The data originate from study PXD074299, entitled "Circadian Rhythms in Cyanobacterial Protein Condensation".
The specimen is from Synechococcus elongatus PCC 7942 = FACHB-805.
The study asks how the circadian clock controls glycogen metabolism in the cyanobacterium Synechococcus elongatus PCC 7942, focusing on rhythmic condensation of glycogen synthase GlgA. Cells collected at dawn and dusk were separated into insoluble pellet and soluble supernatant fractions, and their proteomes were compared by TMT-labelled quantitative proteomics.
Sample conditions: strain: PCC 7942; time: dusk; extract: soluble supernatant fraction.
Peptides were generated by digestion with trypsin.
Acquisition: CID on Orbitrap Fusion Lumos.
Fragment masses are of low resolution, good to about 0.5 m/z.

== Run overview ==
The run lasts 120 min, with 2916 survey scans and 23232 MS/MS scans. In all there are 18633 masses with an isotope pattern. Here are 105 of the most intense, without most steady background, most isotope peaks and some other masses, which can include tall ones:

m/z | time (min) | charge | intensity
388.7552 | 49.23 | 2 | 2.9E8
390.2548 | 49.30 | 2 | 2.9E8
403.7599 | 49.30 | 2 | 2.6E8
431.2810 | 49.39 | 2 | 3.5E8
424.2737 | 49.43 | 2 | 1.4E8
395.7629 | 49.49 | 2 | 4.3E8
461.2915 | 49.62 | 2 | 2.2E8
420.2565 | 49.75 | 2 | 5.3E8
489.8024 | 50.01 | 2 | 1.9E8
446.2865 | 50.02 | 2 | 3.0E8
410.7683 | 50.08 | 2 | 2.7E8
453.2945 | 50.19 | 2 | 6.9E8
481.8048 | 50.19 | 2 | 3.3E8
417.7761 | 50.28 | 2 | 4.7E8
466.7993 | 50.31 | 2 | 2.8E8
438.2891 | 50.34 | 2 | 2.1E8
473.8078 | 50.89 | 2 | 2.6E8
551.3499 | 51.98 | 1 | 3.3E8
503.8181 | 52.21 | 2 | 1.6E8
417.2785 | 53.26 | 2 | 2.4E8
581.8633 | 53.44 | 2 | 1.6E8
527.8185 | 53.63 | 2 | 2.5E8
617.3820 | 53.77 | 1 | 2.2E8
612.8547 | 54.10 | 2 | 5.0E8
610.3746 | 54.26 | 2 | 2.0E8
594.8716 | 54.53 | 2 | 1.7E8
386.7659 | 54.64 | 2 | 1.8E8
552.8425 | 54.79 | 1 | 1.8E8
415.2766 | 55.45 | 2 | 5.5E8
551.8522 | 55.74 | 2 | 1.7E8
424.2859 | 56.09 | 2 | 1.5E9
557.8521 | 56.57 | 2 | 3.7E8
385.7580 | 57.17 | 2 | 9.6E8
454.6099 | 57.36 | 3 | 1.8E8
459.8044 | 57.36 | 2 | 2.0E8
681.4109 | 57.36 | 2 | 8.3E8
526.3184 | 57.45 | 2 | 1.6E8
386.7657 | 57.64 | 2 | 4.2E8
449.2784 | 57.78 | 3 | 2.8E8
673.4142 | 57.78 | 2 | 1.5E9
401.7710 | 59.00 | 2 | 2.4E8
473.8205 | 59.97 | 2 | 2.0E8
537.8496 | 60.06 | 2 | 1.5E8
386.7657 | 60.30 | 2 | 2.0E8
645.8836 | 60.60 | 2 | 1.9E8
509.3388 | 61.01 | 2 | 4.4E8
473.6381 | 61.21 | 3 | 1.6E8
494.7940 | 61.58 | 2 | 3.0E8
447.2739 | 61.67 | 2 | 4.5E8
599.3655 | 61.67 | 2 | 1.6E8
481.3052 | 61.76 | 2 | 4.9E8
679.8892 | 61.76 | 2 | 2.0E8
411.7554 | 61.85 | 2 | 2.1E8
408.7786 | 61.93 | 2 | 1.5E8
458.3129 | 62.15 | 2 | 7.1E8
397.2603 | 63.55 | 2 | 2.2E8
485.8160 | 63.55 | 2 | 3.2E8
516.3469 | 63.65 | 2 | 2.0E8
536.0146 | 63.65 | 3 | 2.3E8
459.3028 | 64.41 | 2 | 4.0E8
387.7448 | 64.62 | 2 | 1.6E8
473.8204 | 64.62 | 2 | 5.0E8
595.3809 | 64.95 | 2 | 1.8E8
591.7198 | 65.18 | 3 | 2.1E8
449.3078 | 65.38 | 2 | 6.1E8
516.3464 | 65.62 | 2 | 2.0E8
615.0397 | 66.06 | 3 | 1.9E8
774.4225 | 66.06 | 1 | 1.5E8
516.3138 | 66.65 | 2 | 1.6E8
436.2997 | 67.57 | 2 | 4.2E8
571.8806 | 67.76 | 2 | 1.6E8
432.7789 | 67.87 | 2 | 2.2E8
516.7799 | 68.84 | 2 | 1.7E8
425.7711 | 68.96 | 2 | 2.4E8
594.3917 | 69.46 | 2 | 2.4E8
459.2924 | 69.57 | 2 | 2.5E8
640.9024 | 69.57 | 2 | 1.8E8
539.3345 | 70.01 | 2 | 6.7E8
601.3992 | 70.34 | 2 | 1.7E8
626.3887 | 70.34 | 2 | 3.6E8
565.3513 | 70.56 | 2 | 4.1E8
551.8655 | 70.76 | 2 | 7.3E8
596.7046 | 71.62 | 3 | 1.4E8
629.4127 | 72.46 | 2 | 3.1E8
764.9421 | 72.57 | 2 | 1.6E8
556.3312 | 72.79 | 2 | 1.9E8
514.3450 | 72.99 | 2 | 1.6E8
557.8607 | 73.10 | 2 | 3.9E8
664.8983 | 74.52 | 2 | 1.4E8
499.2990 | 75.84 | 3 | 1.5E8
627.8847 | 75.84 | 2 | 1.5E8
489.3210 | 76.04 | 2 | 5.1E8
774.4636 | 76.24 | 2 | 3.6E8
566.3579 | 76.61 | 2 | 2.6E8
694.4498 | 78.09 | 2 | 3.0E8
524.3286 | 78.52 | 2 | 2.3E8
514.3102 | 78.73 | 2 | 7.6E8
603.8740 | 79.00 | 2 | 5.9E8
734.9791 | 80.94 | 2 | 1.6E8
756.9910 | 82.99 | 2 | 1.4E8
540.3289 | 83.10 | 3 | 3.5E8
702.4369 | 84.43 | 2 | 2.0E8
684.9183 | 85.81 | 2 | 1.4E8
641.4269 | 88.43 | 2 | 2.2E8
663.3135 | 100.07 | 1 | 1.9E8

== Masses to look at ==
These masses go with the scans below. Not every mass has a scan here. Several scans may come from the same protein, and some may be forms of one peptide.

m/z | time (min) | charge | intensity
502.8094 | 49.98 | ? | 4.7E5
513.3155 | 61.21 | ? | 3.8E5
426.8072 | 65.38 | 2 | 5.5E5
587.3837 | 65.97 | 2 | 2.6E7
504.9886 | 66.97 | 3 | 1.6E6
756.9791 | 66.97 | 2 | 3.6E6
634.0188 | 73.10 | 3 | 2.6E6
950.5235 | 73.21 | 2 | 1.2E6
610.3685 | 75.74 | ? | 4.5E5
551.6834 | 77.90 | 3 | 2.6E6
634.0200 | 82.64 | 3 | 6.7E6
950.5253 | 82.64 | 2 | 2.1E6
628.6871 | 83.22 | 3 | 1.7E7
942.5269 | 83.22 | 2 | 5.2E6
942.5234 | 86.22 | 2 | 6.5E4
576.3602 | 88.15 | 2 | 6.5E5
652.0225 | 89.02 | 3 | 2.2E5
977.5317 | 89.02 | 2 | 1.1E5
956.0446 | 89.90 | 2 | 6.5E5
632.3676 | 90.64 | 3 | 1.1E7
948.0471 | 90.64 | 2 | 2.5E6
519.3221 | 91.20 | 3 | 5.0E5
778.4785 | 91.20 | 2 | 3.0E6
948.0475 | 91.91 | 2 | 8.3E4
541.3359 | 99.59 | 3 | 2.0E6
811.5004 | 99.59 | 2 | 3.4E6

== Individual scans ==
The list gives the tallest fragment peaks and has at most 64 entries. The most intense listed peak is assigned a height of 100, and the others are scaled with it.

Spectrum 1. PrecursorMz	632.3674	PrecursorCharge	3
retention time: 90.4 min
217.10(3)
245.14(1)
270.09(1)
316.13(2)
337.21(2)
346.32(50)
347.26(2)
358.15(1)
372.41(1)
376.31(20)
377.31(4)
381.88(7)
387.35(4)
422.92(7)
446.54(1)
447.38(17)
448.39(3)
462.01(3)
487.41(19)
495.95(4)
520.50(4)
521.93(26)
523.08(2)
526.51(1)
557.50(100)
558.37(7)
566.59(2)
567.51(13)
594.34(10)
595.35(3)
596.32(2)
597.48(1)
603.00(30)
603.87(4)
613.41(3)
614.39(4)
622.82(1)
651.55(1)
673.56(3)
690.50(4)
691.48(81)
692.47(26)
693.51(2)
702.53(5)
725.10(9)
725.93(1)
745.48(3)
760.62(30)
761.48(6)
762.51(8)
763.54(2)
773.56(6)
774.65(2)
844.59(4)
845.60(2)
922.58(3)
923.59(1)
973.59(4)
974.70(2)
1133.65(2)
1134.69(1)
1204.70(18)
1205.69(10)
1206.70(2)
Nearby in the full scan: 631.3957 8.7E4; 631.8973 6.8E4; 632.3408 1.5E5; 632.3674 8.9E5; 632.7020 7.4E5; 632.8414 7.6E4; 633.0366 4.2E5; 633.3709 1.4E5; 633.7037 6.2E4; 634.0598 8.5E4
Annotated peaks:
376.31	y1 +K(tmt)
447.38	y2 +A
594.34	y3 +F
691.48	y4 +P
346.32	y4++
762.51	y5 +A
381.88	y5++
922.58	y6 +C(cam)
462.01	y6++
702.53	b4
773.56	b5 +A
844.59	b6 +A
422.92	b6++
973.59	b7 +E
487.41	b7++
1133.65	b8 +C(cam)
567.51	b8++
1204.70	b9 +A
603.00	b9++
725.10	b11++ +PF
760.62	b12++ +A
377.31	y1 M+1
448.39	y2 M+1
595.35	y3 M+1
692.47	y4 M+1
763.54	y5 M+1
774.65	b5 M+1
845.60	b6 M+1
923.59	y6 M+1
974.70	b7 M+1
1134.69	b8 M+1
1205.69	b9 M+1
Candidates:
* (tmt)-ILFVAAEC(cam)APFAK(tmt)	99%

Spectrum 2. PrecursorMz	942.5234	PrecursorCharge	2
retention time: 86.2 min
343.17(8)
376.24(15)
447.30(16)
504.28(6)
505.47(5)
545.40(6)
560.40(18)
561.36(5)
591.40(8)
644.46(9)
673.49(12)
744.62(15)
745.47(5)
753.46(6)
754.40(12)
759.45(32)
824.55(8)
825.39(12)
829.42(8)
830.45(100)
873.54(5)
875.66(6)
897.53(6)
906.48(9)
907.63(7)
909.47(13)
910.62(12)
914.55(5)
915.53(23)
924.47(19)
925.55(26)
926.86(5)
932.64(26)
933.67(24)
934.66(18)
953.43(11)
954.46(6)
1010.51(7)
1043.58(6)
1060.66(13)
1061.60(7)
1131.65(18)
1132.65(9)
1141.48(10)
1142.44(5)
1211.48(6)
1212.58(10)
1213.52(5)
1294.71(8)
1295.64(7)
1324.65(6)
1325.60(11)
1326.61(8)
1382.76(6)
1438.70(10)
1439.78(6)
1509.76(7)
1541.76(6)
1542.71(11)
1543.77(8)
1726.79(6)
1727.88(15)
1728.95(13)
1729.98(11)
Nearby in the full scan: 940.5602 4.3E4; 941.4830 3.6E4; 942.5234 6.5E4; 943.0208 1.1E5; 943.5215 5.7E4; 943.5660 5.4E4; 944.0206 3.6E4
Annotated peaks:
376.24	y1 +K(tmt)
447.30	y2 +A
560.40	y3 +L
673.49	y4 +L
744.62	y5 +A
875.66	y6 +M
932.64	y7 +G
1060.66	y8 +Q
1131.65	y9 +A
1294.71	y10 +Y
1541.76	y12 +C(cam)S
343.17	b1 +(tmt)-I
753.46	b4 +C(cam)SY
824.55	b5 +A
1211.48	b9
1324.65	b10 +L
914.55	y7-H2O
915.53	y7-NH3
1043.58	y8-NH3
924.47	a6
561.36	y3 M+1
745.47	y5 M+1
1061.60	y8 M+1
1132.65	y9 M+1
1295.64	y10 M+1
Candidates:
* (tmt)-IC(cam)SYAQGMALLAK(tmt)	99%

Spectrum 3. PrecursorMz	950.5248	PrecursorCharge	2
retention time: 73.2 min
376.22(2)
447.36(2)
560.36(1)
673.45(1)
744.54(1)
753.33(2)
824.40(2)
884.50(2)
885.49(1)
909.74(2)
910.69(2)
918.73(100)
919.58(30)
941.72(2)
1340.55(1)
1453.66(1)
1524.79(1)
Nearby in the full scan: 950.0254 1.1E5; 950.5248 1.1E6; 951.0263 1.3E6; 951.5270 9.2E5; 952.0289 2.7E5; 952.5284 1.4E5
Against scan 2, this peptide measures about 16.00 Da heavier. The peaks in common include that scan's b4, b5, y1, y2, y3, y4 and y5. Shifted by that mass: scan 2's b10 to 1340.55.
Annotated peaks:
376.22	y1 +K(tmt)
447.36	y2 +A
560.36	y3 +L
673.45	y4 +L
744.54	y5 +A
753.33	b4
824.40	b5 +A
1340.55	b10
1453.66	b11 +L
1524.79	b12 +A
Candidates:
* (tmt)-IC(cam)SYAQGM(ox)ALLAK(tmt)	90%

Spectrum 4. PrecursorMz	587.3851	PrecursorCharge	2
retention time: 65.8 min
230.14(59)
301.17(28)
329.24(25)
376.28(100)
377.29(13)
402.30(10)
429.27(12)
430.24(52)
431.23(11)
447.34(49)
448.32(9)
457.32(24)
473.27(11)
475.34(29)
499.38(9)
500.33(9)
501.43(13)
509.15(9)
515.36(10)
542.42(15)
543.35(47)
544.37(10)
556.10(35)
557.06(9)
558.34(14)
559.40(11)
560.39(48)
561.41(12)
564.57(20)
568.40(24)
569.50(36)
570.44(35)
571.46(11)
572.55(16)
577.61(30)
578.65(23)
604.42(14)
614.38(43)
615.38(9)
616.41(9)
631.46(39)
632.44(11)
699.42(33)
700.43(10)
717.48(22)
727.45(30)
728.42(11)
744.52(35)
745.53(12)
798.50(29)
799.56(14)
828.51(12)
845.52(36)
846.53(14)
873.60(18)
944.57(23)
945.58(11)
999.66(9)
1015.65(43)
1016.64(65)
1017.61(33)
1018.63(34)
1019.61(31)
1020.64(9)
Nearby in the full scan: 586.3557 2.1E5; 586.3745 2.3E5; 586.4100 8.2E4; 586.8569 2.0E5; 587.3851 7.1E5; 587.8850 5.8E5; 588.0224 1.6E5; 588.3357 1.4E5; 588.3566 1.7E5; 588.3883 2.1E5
Annotated peaks:
376.28	y1 +K(tmt)
447.34	y2 +A
560.39	y3 +I
631.46	y4 +A
744.52	y5 +L
873.60	y6 +E
301.17	b1 +(tmt)-A
430.24	b2 +E
543.35	b3 +L
614.38	b4 +A
727.45	b5 +I
798.50	b6 +A
429.27	y2-H2O
542.42	y3-H2O
402.30	a2
515.36	a3
377.29	y1 M+1
431.23	b2 M+1
448.32	y2 M+1
544.37	b3 M+1
561.41	y3 M+1
615.38	b4 M+1
632.44	y4 M+1
728.42	b5 M+1
745.53	y5 M+1
799.56	b6 M+1
Candidates:
* (tmt)-AELAIAK(tmt)	99%

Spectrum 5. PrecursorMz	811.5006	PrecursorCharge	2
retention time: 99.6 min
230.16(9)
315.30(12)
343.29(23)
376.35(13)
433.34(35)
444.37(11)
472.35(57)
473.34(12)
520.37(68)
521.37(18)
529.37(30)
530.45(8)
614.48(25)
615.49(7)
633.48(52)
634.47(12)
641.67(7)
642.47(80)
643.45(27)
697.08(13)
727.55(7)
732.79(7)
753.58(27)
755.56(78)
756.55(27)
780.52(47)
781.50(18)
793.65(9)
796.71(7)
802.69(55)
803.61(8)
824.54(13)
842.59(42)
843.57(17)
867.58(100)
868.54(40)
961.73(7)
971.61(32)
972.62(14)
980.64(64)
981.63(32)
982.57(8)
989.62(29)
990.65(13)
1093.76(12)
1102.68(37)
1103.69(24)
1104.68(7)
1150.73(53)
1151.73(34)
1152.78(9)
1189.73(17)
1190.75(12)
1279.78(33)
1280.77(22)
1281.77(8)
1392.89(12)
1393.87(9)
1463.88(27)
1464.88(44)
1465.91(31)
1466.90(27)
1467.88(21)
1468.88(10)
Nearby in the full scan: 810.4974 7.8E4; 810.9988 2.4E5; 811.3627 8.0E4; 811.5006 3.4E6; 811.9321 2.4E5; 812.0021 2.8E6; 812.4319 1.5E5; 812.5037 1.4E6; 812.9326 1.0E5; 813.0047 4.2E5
Annotated peaks:
376.35	y1 +K(tmt)
433.34	y2 +G
520.37	y3 +S
633.48	y4 +I
780.52	y5 +F
867.58	y6 +S
980.64	y7 +L
1093.76	y8 +L
1150.73	y9 +G
1279.78	y10 +E
343.29	b1 +(tmt)-L
472.35	b2 +E
529.37	b3 +G
642.47	b4 +L
755.56	b5 +L
842.59	b6 +S
989.62	b7 +F
1102.68	b8 +I
1189.73	b9 +S
824.54	b6-H2O
971.61	b7-H2O
315.30	a1
444.37	a2
614.48	a4
727.55	a5
961.73	a7
802.69	parent-H2O++
473.34	b2 M+1
521.37	y3 M+1
530.45	b3 M+1
634.47	y4 M+1
643.45	b4 M+1
756.55	b5 M+1
781.50	y5 M+1
843.57	b6 M+1
868.54	y6 M+1
972.62	b7-H2O M+1
981.63	y7 M+1
990.65	b7 M+1
1103.69	b8 M+1
1151.73	y9 M+1
1190.75	b9 M+1
1280.77	y10 M+1
Candidates:
* (tmt)-LEGLLSFISGK(tmt)	99%

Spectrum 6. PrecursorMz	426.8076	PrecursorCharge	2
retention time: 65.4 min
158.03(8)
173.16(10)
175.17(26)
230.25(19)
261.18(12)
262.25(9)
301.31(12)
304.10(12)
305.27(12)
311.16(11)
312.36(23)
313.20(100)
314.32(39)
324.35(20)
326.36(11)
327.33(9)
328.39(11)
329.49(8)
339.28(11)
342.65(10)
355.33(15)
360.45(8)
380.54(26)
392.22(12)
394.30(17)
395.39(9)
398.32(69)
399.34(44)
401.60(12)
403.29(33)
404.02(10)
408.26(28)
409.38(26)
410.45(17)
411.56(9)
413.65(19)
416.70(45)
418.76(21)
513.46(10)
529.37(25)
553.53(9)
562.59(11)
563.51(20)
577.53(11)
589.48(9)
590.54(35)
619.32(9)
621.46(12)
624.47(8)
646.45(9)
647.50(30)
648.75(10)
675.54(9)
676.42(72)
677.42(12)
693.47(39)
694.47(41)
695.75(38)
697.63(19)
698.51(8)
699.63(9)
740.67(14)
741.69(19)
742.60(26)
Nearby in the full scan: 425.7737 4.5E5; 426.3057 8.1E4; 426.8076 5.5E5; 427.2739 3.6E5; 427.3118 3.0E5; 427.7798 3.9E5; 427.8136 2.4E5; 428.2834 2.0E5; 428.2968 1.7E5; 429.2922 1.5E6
Annotated peaks: none
Candidates: unidentified

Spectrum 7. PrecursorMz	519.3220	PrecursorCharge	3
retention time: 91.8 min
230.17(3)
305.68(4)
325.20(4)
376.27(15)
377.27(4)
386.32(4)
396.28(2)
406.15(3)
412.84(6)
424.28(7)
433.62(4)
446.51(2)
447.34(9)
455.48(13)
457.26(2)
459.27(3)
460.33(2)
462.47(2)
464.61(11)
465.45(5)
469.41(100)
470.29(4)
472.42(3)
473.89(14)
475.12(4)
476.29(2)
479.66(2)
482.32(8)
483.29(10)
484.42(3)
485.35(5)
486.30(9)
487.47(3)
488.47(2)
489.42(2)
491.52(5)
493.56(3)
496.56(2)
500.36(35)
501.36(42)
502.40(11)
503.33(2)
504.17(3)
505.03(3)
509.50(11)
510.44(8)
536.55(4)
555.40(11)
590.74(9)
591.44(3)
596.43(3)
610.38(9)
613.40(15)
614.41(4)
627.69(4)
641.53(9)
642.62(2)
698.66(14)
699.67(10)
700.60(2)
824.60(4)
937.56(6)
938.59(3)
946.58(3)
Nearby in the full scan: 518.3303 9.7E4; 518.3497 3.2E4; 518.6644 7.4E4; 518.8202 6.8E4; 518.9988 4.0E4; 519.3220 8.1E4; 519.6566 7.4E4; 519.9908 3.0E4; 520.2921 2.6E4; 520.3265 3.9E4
Annotated peaks:
376.27	y1 +K(tmt)
447.34	y2 +A
610.38	y3 +Y
824.60	y5 +TL
412.84	y5++
946.58	b6
473.89	b6++
555.40	b7++ +Y
590.74	y8++ or b8++
Candidates:
* (tmt)-FILETLYAK(tmt)	90%

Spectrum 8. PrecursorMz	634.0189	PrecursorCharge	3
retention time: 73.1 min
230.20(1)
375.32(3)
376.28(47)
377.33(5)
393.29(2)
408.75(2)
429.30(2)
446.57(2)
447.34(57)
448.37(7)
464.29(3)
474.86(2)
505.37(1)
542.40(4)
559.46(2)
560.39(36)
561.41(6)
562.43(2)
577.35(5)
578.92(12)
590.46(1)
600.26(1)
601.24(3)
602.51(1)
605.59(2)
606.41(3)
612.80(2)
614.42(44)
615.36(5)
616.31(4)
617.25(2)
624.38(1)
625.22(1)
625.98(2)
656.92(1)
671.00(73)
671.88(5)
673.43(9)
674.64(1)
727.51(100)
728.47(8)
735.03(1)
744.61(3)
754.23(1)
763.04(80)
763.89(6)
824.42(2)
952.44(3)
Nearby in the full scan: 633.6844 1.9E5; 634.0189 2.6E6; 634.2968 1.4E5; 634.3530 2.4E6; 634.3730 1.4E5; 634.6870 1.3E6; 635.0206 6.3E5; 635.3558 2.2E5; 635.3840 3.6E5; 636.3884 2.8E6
Same neutral mass as scan 3, at another charge and at about the same time. The peaks in common include that scan's y1, y2, y3, y4 and y5.
Annotated peaks:
376.28	y1 +K(tmt)
447.34	y2 +A
560.39	y3 +L
673.43	y4 +L
744.61	y5 +A
446.57	y6++ +M(ox)
952.44	b6
578.92	b8++ +GM(ox)
614.42	b9++ +A
671.00	b10++ +L
727.51	b11++ +L
763.04	b12++ +A
542.40	y3-H2O
377.33	y1 M+1
448.37	y2 M+1
561.41	y3 M+1
Candidates:
* (tmt)-IC(cam)SYAQGM(ox)ALLAK(tmt)	99%

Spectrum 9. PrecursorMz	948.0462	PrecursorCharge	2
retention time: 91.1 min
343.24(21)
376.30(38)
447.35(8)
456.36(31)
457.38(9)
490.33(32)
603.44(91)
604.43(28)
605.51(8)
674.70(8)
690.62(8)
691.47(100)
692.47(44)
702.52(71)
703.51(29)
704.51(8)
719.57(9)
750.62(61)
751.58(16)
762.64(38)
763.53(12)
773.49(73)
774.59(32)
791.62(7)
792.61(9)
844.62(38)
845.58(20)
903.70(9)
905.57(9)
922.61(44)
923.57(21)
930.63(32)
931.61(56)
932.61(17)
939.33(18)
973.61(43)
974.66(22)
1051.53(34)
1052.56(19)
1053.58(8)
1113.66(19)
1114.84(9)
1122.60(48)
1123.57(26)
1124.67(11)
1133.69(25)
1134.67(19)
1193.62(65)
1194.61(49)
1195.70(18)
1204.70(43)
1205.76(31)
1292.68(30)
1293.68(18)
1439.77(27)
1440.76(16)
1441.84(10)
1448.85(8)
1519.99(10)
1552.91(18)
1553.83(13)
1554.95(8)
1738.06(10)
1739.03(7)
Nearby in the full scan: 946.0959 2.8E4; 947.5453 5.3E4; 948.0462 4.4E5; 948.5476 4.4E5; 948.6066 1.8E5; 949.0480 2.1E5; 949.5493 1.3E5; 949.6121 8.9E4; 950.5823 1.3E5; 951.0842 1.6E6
The same neutral mass as scan 1, in a different charge state. The peaks in common include scan 1's b7, b8, b9, y1, y2, y4, y5 and y6.
Annotated peaks:
376.30	y1 +K(tmt)
447.35	y2 +A
691.47	y4 +PF
762.64	y5 +A
922.61	y6 +C(cam)
1051.53	y7 +E
1122.60	y8 +A
1193.62	y9 +A
1292.68	y10 +V
1439.77	y11 +F
1552.91	y12 +L
343.24	b1 +(tmt)-I
456.36	b2 +L
603.44	b3 +F
702.52	b4 +V
773.49	b5 +A
844.62	b6 +A
973.61	b7 +E
1133.69	b8 +C(cam)
1204.70	b9 +A
1448.85	b11 +PF
905.57	y6-NH3
674.70	a4
939.33	parent-H2O++
457.38	b2 M+1
604.43	b3 M+1
692.47	y4 M+1
703.51	b4 M+1
763.53	y5 M+1
774.59	b5 M+1
845.58	b6 M+1
923.57	y6 M+1
974.66	b7 M+1
1052.56	y7 M+1
1123.57	y8 M+1
1134.67	b8 M+1
1194.61	y9 M+1
1205.76	b9 M+1
1293.68	y10 M+1
1440.76	y11 M+1
1553.83	y12 M+1
Candidates:
* (tmt)-ILFVAAEC(cam)APFAK(tmt)	99%

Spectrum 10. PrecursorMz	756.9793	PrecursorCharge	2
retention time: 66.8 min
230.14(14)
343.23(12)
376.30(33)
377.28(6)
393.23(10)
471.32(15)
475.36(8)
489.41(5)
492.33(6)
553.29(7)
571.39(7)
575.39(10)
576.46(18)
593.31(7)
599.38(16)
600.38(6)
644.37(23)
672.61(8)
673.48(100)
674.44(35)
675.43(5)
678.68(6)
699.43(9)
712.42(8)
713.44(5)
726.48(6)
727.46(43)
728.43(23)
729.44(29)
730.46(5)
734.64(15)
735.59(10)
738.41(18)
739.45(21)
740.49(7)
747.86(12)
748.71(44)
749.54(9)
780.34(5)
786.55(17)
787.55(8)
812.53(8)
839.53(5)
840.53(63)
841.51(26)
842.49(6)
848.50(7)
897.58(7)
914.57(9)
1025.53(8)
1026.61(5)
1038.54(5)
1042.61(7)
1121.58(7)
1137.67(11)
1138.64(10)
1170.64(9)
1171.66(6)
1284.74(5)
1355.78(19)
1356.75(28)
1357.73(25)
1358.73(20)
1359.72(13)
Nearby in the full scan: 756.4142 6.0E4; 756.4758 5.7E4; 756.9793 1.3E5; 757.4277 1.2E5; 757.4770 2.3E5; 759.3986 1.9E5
Annotated peaks:
376.30	y1 +K(tmt)
475.36	y2 +V
576.46	y3 +T
673.48	y4 +P
786.55	y5 +L
914.57	y6 +Q
1042.61	y7 +Q
1170.64	y8 +Q
343.23	b1 +(tmt)-L
471.32	b2 +Q
599.38	b3 +Q
727.46	b4 +Q
840.53	b5 +L
1038.54	b7 +PT
1137.67	b8 +V
897.58	y6-NH3
571.39	a3
699.43	a4
812.53	a5
747.86	parent-H2O++
377.28	y1 M+1
600.38	b3 M+1
674.44	y4 M+1
728.43	b4 M+1
787.55	y5 M+1
841.51	b5 M+1
1138.64	b8 M+1
1171.66	y8 M+1
Candidates:
* (tmt)-LQQQLPTVK(tmt)	99%

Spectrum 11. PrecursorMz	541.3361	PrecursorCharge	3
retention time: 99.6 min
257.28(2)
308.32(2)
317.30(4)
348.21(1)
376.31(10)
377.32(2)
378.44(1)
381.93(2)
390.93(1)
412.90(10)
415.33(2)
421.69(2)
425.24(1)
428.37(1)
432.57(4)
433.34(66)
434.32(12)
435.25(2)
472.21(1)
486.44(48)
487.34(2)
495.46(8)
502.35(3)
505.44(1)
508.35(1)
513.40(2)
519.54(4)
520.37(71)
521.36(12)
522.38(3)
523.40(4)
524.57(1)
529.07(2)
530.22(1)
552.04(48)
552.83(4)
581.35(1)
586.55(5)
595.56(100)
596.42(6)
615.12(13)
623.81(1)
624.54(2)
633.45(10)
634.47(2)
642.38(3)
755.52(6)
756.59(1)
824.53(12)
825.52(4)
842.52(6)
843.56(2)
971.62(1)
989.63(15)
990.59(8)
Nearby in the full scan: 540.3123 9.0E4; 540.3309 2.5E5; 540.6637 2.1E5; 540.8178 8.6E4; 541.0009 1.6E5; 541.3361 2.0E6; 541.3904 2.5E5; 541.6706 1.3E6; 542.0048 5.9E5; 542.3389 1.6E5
The same neutral mass as scan 5, at another charge and at about the same time. The peaks in common include scan 5's b4, b5, b6, b7, y1, y2, y3 and y4.
Annotated peaks:
376.31	y1 +K(tmt)
433.34	y2 +G
520.37	y3 +S
633.45	y4 +I
317.30	y4++
642.38	b4
755.52	b5 +L
842.52	b6 +S
989.63	b7 +F
495.46	b7++
552.04	b8++ +I
595.56	b9++ +S
502.35	y3-H2O
381.93	y5-H2O++
824.53	b6-H2O
412.90	b6-H2O++
486.44	b7-H2O++
586.55	b9-H2O++
615.12	b10-H2O++
377.32	y1 M+1
521.36	y3 M+1
634.47	y4 M+1
756.59	b5 M+1
825.52	b6-H2O M+1
843.56	b6 M+1
990.59	b7 M+1
Candidates:
* (tmt)-LEGLLSFISGK(tmt)	99%

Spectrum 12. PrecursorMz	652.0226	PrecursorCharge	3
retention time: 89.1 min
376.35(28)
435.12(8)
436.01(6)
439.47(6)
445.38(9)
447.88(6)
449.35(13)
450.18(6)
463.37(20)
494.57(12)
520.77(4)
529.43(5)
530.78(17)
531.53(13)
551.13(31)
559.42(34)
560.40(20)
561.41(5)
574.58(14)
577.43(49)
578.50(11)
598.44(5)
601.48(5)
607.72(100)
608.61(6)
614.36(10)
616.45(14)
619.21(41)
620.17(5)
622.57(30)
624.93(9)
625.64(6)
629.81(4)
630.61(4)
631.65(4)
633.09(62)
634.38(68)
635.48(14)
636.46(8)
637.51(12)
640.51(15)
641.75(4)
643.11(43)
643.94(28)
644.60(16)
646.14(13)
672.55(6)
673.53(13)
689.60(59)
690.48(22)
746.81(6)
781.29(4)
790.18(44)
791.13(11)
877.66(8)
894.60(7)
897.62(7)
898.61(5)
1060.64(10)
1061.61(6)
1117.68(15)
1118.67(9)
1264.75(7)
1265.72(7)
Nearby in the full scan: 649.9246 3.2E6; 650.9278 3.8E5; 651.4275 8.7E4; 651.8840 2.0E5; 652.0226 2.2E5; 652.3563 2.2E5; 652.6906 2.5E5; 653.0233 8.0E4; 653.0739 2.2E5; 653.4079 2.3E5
Annotated peaks:
376.35	y1 +K(tmt)
463.37	y2 +S
577.43	y3 +N
690.48	y4 +L
894.60	y6 +GF
447.88	y6++
529.43	y7++ +Y
637.51	b3 +(tmt)-IFM(ox)
897.62	b5 +PY
449.35	b5++
1060.64	b6 +Y
530.78	b6++
1117.68	b7 +G
559.42	b7++
1264.75	b8 +F
633.09	b8++
689.60	b9++ +L
790.18	b11++ +NS
445.38	y2-H2O
672.55	y4-H2O
673.53	y4-NH3
646.14	parent-H2O+++
578.50	y3 M+1
1061.61	b6 M+1
1118.67	b7 M+1
1265.72	b8 M+1
Candidates:
* (tmt)-IFM(ox)PYYGFLNSK(tmt)	99%

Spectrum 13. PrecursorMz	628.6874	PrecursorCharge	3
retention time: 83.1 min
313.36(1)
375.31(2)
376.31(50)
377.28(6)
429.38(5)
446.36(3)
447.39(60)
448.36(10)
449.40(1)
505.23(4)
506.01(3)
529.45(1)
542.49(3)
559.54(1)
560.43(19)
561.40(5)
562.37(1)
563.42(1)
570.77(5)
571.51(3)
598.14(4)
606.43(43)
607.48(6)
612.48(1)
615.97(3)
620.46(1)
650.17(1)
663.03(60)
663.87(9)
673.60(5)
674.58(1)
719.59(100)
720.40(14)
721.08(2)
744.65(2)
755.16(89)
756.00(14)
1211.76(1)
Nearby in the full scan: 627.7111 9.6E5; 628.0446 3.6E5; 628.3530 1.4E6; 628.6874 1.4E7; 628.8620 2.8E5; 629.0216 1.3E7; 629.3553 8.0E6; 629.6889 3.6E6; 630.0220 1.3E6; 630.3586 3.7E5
Same neutral mass as scan 2, in a different charge state, but 3 min earlier. Recurring here: scan 2's y1, y2, y3 and y4.
Annotated peaks:
376.31	y1 +K(tmt)
447.39	y2 +A
560.43	y3 +L
673.60	y4 +L
505.23	b7++
570.77	b8++ +M
606.43	b9++ +A
663.03	b10++ +L
719.59	b11++ +L
755.16	b12++ +A
542.49	y3-H2O
377.28	y1 M+1
448.36	y2 M+1
561.40	y3 M+1
674.58	y4 M+1
Candidates:
* (tmt)-IC(cam)SYAQGMALLAK(tmt)	90%

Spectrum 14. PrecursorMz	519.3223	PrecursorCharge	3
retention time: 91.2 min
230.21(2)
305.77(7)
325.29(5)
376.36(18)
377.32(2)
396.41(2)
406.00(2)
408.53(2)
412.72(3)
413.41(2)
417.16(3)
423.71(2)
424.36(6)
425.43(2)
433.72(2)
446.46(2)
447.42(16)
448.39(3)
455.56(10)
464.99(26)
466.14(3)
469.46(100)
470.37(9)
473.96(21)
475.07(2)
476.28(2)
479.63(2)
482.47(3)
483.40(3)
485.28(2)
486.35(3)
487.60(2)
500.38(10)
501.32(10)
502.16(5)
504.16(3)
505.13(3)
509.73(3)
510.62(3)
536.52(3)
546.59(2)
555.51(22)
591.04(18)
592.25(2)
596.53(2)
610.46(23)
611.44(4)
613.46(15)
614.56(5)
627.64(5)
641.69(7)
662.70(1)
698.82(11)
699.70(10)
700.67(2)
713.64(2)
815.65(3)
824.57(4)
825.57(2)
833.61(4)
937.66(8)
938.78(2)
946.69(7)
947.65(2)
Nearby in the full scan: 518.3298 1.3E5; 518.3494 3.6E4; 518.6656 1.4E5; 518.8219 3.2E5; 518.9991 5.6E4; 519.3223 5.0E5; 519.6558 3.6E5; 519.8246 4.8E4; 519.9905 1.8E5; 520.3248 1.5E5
The same precursor as scan 7. Shared peaks include that scan's b6, b6++, b7++, y1, y2, y3 and y5.
Annotated peaks:
376.36	y1 +K(tmt)
447.42	y2 +A
610.46	y3 +Y
824.57	y5 +TL
833.61	b5
946.69	b6 +L
473.96	b6++
555.51	b7++ +Y
464.99	b6-H2O++
448.39	y2 M+1
611.44	y3 M+1
825.57	y5 M+1
947.65	b6 M+1
Candidates:
* (tmt)-FILETLYAK(tmt)	90%

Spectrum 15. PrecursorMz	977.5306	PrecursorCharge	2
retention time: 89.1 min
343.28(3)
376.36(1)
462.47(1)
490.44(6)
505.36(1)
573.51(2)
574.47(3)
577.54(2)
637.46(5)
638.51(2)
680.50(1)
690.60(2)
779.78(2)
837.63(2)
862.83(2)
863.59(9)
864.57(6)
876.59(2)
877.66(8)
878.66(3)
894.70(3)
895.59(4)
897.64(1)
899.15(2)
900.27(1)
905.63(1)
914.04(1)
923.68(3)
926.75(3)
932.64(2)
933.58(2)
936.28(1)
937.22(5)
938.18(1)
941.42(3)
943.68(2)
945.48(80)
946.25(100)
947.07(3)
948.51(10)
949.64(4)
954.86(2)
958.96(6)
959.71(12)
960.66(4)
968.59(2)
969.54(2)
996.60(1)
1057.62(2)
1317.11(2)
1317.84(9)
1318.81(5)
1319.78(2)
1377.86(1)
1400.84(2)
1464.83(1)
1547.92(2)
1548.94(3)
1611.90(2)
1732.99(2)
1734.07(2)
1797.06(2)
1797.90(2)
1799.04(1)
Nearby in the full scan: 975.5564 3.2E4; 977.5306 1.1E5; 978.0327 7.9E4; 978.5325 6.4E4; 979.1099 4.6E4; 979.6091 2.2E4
Same neutral mass as scan 12, in a different charge state and at about the same time. Shared peaks include that scan's b3, y1, y3, y4 and y6.
Annotated peaks:
376.36	y1 +K(tmt)
577.54	y3 +NS
690.60	y4 +L
837.63	y5 +F
894.70	y6 +G
1317.84	y9 +PYY
1611.90	y11 +FM(ox)
343.28	b1 +(tmt)-I
490.44	b2 +F
637.46	b3 +M(ox)
1377.86	b9
876.59	y6-H2O
877.66	y6-NH3
462.47	a2
638.51	b3 M+1
878.66	y6-NH3 M+1
1318.81	y9 M+1
Candidates:
* (tmt)-IFM(ox)PYYGFLNSK(tmt)	90%

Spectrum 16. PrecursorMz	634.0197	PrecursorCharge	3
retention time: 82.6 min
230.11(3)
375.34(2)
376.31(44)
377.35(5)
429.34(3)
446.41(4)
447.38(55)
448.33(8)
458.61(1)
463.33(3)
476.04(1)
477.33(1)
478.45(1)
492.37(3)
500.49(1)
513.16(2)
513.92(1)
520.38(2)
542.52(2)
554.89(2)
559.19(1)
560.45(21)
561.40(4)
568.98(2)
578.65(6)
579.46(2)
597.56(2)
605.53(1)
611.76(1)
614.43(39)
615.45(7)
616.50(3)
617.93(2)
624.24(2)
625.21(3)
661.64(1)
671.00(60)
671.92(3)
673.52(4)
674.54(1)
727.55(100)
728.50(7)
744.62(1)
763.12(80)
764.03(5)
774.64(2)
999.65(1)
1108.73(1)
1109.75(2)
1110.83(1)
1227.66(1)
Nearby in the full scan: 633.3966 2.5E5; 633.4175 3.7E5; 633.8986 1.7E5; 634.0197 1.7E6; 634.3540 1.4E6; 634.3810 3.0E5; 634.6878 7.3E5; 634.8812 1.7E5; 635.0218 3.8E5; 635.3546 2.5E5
Same neutral mass as scan 3, at another charge, but 9 min later. The peaks in common include scan 3's y1, y2, y3 and y4.
Annotated peaks:
376.31	y1 +K(tmt)
447.38	y2 +A
560.45	y3 +L
673.52	y4 +L
446.41	y6++ +M(ox)A
1227.66	b9
614.43	b9++
671.00	b10++ +L
727.55	b11++ +L
763.12	b12++ +A
429.34	y2-H2O
377.35	y1 M+1
448.33	y2 M+1
561.40	y3 M+1
674.54	y4 M+1
Candidates:
* (tmt)-IC(cam)SYAQGM(ox)ALLAK(tmt)	99%

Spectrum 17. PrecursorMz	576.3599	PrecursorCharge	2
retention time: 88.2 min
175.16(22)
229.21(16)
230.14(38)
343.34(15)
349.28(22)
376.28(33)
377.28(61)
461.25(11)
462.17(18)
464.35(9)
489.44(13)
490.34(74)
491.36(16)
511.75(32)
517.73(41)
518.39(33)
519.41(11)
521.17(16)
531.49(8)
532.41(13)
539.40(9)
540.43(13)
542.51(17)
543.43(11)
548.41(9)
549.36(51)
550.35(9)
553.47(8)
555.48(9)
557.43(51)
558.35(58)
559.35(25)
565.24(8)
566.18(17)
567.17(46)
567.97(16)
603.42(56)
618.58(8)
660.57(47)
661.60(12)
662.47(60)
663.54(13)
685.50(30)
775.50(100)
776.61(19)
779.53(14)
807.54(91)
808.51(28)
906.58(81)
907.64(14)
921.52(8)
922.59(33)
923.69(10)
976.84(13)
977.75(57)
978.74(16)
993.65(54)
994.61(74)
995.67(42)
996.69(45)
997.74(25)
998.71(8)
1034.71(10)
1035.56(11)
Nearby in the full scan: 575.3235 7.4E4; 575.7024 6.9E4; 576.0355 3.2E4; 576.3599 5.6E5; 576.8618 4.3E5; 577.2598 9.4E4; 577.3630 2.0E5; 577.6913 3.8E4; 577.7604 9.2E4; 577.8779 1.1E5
Annotated peaks:
175.16	y1 +R
549.36	y5
662.47	y6 +I
775.50	y7 +L
377.28	b1 +(tmt)-F
490.34	b2 +L
603.42	b3 +I
660.57	b4 +G
807.54	b5 +F
906.58	b6 +V
977.75	b7 +A
229.21	y2-NH3
531.49	y5-H2O
349.28	a1
779.53	a5
567.17	parent-H2O++
491.36	b2 M+1
550.35	y5 M+1
661.60	b4 M+1
663.54	y6 M+1
776.61	y7 M+1
808.51	b5 M+1
907.64	b6 M+1
978.74	b7 M+1
Candidates:
* (tmt)-FLIGFVAR	99%

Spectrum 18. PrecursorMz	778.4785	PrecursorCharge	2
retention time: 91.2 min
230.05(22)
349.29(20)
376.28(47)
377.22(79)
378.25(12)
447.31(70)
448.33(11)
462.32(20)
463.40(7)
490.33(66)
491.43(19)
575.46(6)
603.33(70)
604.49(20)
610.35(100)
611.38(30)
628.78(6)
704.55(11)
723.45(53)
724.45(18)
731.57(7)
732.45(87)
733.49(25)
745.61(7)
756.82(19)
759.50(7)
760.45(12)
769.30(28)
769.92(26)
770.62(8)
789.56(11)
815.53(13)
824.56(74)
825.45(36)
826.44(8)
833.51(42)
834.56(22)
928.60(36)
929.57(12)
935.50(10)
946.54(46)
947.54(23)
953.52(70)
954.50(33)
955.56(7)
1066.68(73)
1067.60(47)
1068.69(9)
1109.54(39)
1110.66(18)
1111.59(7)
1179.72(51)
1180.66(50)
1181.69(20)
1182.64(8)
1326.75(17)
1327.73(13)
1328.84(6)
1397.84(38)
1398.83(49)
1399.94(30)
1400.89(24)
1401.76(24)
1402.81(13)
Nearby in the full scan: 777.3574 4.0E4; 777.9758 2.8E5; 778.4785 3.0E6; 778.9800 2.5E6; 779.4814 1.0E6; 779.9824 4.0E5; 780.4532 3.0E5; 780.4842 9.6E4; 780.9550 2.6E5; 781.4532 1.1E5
The same neutral mass as scan 7, at another charge. Shared peaks include that scan's b6, y1, y2, y3 and y5.
Annotated peaks:
376.28	y1 +K(tmt)
447.31	y2 +A
610.35	y3 +Y
723.45	y4 +L
824.56	y5 +T
953.52	y6 +E
1066.68	y7 +L
1179.72	y8 +I
377.22	b1 +(tmt)-F
490.33	b2 +I
603.33	b3 +L
732.45	b4 +E
833.51	b5 +T
946.54	b6 +L
1109.54	b7 +Y
935.50	y6-H2O
815.53	b5-H2O
928.60	b6-H2O
349.29	a1
462.32	a2
575.46	a3
769.30	parent-H2O++
378.25	b1 M+1
448.33	y2 M+1
491.43	b2 M+1
604.49	b3 M+1
611.38	y3 M+1
724.45	y4 M+1
733.49	b4 M+1
825.45	y5 M+1
834.56	b5 M+1
929.57	b6-H2O M+1
947.54	b6 M+1
954.50	y6 M+1
1067.60	y7 M+1
1110.66	b7 M+1
Candidates:
* (tmt)-FILETLYAK(tmt)	99%

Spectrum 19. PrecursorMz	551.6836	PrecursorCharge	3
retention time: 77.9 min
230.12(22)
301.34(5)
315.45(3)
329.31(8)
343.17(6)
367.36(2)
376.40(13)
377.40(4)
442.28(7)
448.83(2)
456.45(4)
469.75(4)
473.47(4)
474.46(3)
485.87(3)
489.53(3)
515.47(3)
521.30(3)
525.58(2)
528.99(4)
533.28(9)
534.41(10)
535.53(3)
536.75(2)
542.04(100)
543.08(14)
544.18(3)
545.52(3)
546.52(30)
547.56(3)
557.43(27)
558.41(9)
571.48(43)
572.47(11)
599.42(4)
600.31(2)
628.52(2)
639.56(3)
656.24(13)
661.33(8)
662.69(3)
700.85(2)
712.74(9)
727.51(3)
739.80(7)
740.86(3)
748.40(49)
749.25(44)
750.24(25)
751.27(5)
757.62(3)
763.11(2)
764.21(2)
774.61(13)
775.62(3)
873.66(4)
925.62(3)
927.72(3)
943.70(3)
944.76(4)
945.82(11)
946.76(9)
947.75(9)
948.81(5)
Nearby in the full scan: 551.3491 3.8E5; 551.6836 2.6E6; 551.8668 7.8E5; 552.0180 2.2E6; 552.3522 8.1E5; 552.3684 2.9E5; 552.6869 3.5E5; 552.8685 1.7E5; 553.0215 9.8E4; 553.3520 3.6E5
Annotated peaks:
376.40	y1 +K(tmt)
542.04	y4++ +WYK(tmt)
599.42	y5++ +D
656.24	y6++ +L
456.45	b2 +(tmt)-IL
571.48	b3 +D
757.62	b4 +W
639.56	b6++ +YK(tmt)
377.40	y1 M+1
572.47	b3 M+1
Candidates:
* (tmt)-ILDWYK(tmt)K(tmt)	99%

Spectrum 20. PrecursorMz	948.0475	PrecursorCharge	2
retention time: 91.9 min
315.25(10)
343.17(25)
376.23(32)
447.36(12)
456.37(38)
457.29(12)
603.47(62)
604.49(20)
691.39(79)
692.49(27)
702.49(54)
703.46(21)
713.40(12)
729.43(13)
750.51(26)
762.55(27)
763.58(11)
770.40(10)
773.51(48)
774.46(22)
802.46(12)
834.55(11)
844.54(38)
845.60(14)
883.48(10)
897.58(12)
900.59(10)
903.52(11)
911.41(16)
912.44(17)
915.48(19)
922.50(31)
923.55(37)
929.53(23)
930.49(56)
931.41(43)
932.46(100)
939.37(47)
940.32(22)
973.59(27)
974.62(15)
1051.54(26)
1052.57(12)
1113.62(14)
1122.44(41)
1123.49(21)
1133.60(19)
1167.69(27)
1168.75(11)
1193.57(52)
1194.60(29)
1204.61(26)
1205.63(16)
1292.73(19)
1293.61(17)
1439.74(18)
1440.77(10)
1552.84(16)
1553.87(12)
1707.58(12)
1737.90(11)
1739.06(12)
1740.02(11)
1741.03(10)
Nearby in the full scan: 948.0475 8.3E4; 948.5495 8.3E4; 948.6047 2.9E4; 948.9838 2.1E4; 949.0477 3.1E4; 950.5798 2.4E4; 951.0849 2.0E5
Same neutral mass as scan 1, at another charge, but 2 min later. Recurring here: that scan's b7, b8, b9, y1, y2, y4, y5 and y6.
Annotated peaks:
376.23	y1 +K(tmt)
447.36	y2 +A
691.39	y4 +PF
762.55	y5 +A
922.50	y6 +C(cam)
1051.54	y7 +E
1122.44	y8 +A
1193.57	y9 +A
1292.73	y10 +V
1439.74	y11 +F
1552.84	y12 +L
343.17	b1 +(tmt)-I
456.37	b2 +L
603.47	b3 +F
702.49	b4 +V
773.51	b5 +A
844.54	b6 +A
973.59	b7 +E
1133.60	b8 +C(cam)
1204.61	b9 +A
315.25	a1
939.37	parent-H2O++
457.29	b2 M+1
604.49	b3 M+1
692.49	y4 M+1
703.46	b4 M+1
763.58	y5 M+1
774.46	b5 M+1
845.60	b6 M+1
974.62	b7 M+1
1052.57	y7 M+1
1123.49	y8 M+1
1194.60	y9 M+1
1205.63	b9 M+1
1293.61	y10 M+1
1440.77	y11 M+1
1553.87	y12 M+1
Candidates:
* (tmt)-ILFVAAEC(cam)APFAK(tmt)	99%

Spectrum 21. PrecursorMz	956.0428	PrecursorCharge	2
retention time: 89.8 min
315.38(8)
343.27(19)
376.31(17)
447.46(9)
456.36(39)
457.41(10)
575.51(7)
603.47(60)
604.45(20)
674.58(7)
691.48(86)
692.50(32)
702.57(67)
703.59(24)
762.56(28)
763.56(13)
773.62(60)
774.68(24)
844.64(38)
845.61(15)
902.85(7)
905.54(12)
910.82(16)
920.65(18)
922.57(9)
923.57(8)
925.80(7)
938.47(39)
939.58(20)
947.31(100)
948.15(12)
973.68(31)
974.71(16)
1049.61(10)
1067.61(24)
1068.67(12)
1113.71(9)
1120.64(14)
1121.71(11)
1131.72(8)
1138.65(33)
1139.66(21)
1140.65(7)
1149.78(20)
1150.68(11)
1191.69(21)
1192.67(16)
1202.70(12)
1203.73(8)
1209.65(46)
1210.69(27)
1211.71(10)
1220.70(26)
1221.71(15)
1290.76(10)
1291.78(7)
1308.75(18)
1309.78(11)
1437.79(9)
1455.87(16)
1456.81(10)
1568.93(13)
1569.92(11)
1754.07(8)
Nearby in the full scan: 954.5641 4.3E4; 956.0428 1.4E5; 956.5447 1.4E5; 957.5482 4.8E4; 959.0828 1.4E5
Annotated peaks: none
Candidates: no peptide assigned

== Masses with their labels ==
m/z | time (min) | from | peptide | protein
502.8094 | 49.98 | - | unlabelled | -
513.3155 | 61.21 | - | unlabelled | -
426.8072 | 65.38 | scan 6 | unlabelled | -
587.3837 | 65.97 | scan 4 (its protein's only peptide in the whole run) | (tmt)-AELAIAK(tmt) | alaS (rests on one peptide)
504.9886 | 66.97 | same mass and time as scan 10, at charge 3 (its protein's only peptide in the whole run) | (tmt)-LQQQLPTVK(tmt) | anmK (rests on one peptide)
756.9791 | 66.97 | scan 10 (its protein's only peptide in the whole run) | (tmt)-LQQQLPTVK(tmt) | anmK (rests on one peptide)
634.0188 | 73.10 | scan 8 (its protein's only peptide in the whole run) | (tmt)-IC(cam)SYAQGM(ox)ALLAK(tmt) | gnd (rests on one peptide)
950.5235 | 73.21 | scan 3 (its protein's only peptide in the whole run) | (tmt)-IC(cam)SYAQGM(ox)ALLAK(tmt) | gnd (rests on one peptide)
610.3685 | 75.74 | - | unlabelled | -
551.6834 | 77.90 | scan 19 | (tmt)-ILDWYK(tmt)K(tmt) | tal
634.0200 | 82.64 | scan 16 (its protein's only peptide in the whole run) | (tmt)-IC(cam)SYAQGM(ox)ALLAK(tmt) | gnd (rests on one peptide)
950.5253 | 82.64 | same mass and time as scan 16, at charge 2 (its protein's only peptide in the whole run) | (tmt)-IC(cam)SYAQGM(ox)ALLAK(tmt) | gnd (rests on one peptide)
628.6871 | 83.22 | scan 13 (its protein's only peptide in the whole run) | (tmt)-IC(cam)SYAQGMALLAK(tmt) | gnd (rests on one peptide)
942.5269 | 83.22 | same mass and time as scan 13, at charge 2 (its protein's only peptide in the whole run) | (tmt)-IC(cam)SYAQGMALLAK(tmt) | gnd (rests on one peptide)
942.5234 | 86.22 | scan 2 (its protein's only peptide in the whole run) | (tmt)-IC(cam)SYAQGMALLAK(tmt) | gnd (rests on one peptide)
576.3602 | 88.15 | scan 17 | (tmt)-FLIGFVAR | glgA
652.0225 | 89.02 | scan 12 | (tmt)-IFM(ox)PYYGFLNSK(tmt) | glgA
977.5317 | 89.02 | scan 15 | (tmt)-IFM(ox)PYYGFLNSK(tmt) | glgA
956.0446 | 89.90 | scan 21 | unlabelled | -
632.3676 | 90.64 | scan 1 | (tmt)-ILFVAAEC(cam)APFAK(tmt) | glgA
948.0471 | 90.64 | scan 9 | (tmt)-ILFVAAEC(cam)APFAK(tmt) | glgA
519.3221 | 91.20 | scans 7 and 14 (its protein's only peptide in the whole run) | (tmt)-FILETLYAK(tmt) | Diguanylate cyclase with PAS/PAC sensor (Q31QZ7) (rests on one peptide)
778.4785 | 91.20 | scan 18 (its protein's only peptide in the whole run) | (tmt)-FILETLYAK(tmt) | Diguanylate cyclase with PAS/PAC sensor (Q31QZ7) (rests on one peptide)
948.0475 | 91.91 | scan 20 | (tmt)-ILFVAAEC(cam)APFAK(tmt) | glgA
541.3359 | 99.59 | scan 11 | (tmt)-LEGLLSFISGK(tmt) | glgA
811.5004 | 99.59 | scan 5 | (tmt)-LEGLLSFISGK(tmt) | glgA

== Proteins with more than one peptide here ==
- Scans 1, 5, 9, 11, 12, 15, 17 and 20: 4 peptides of Glycogen synthase (glgA, Q935Y7). These scans cover residues 3-15, 39-50, 210-220 and 273-280 of its 465 residues.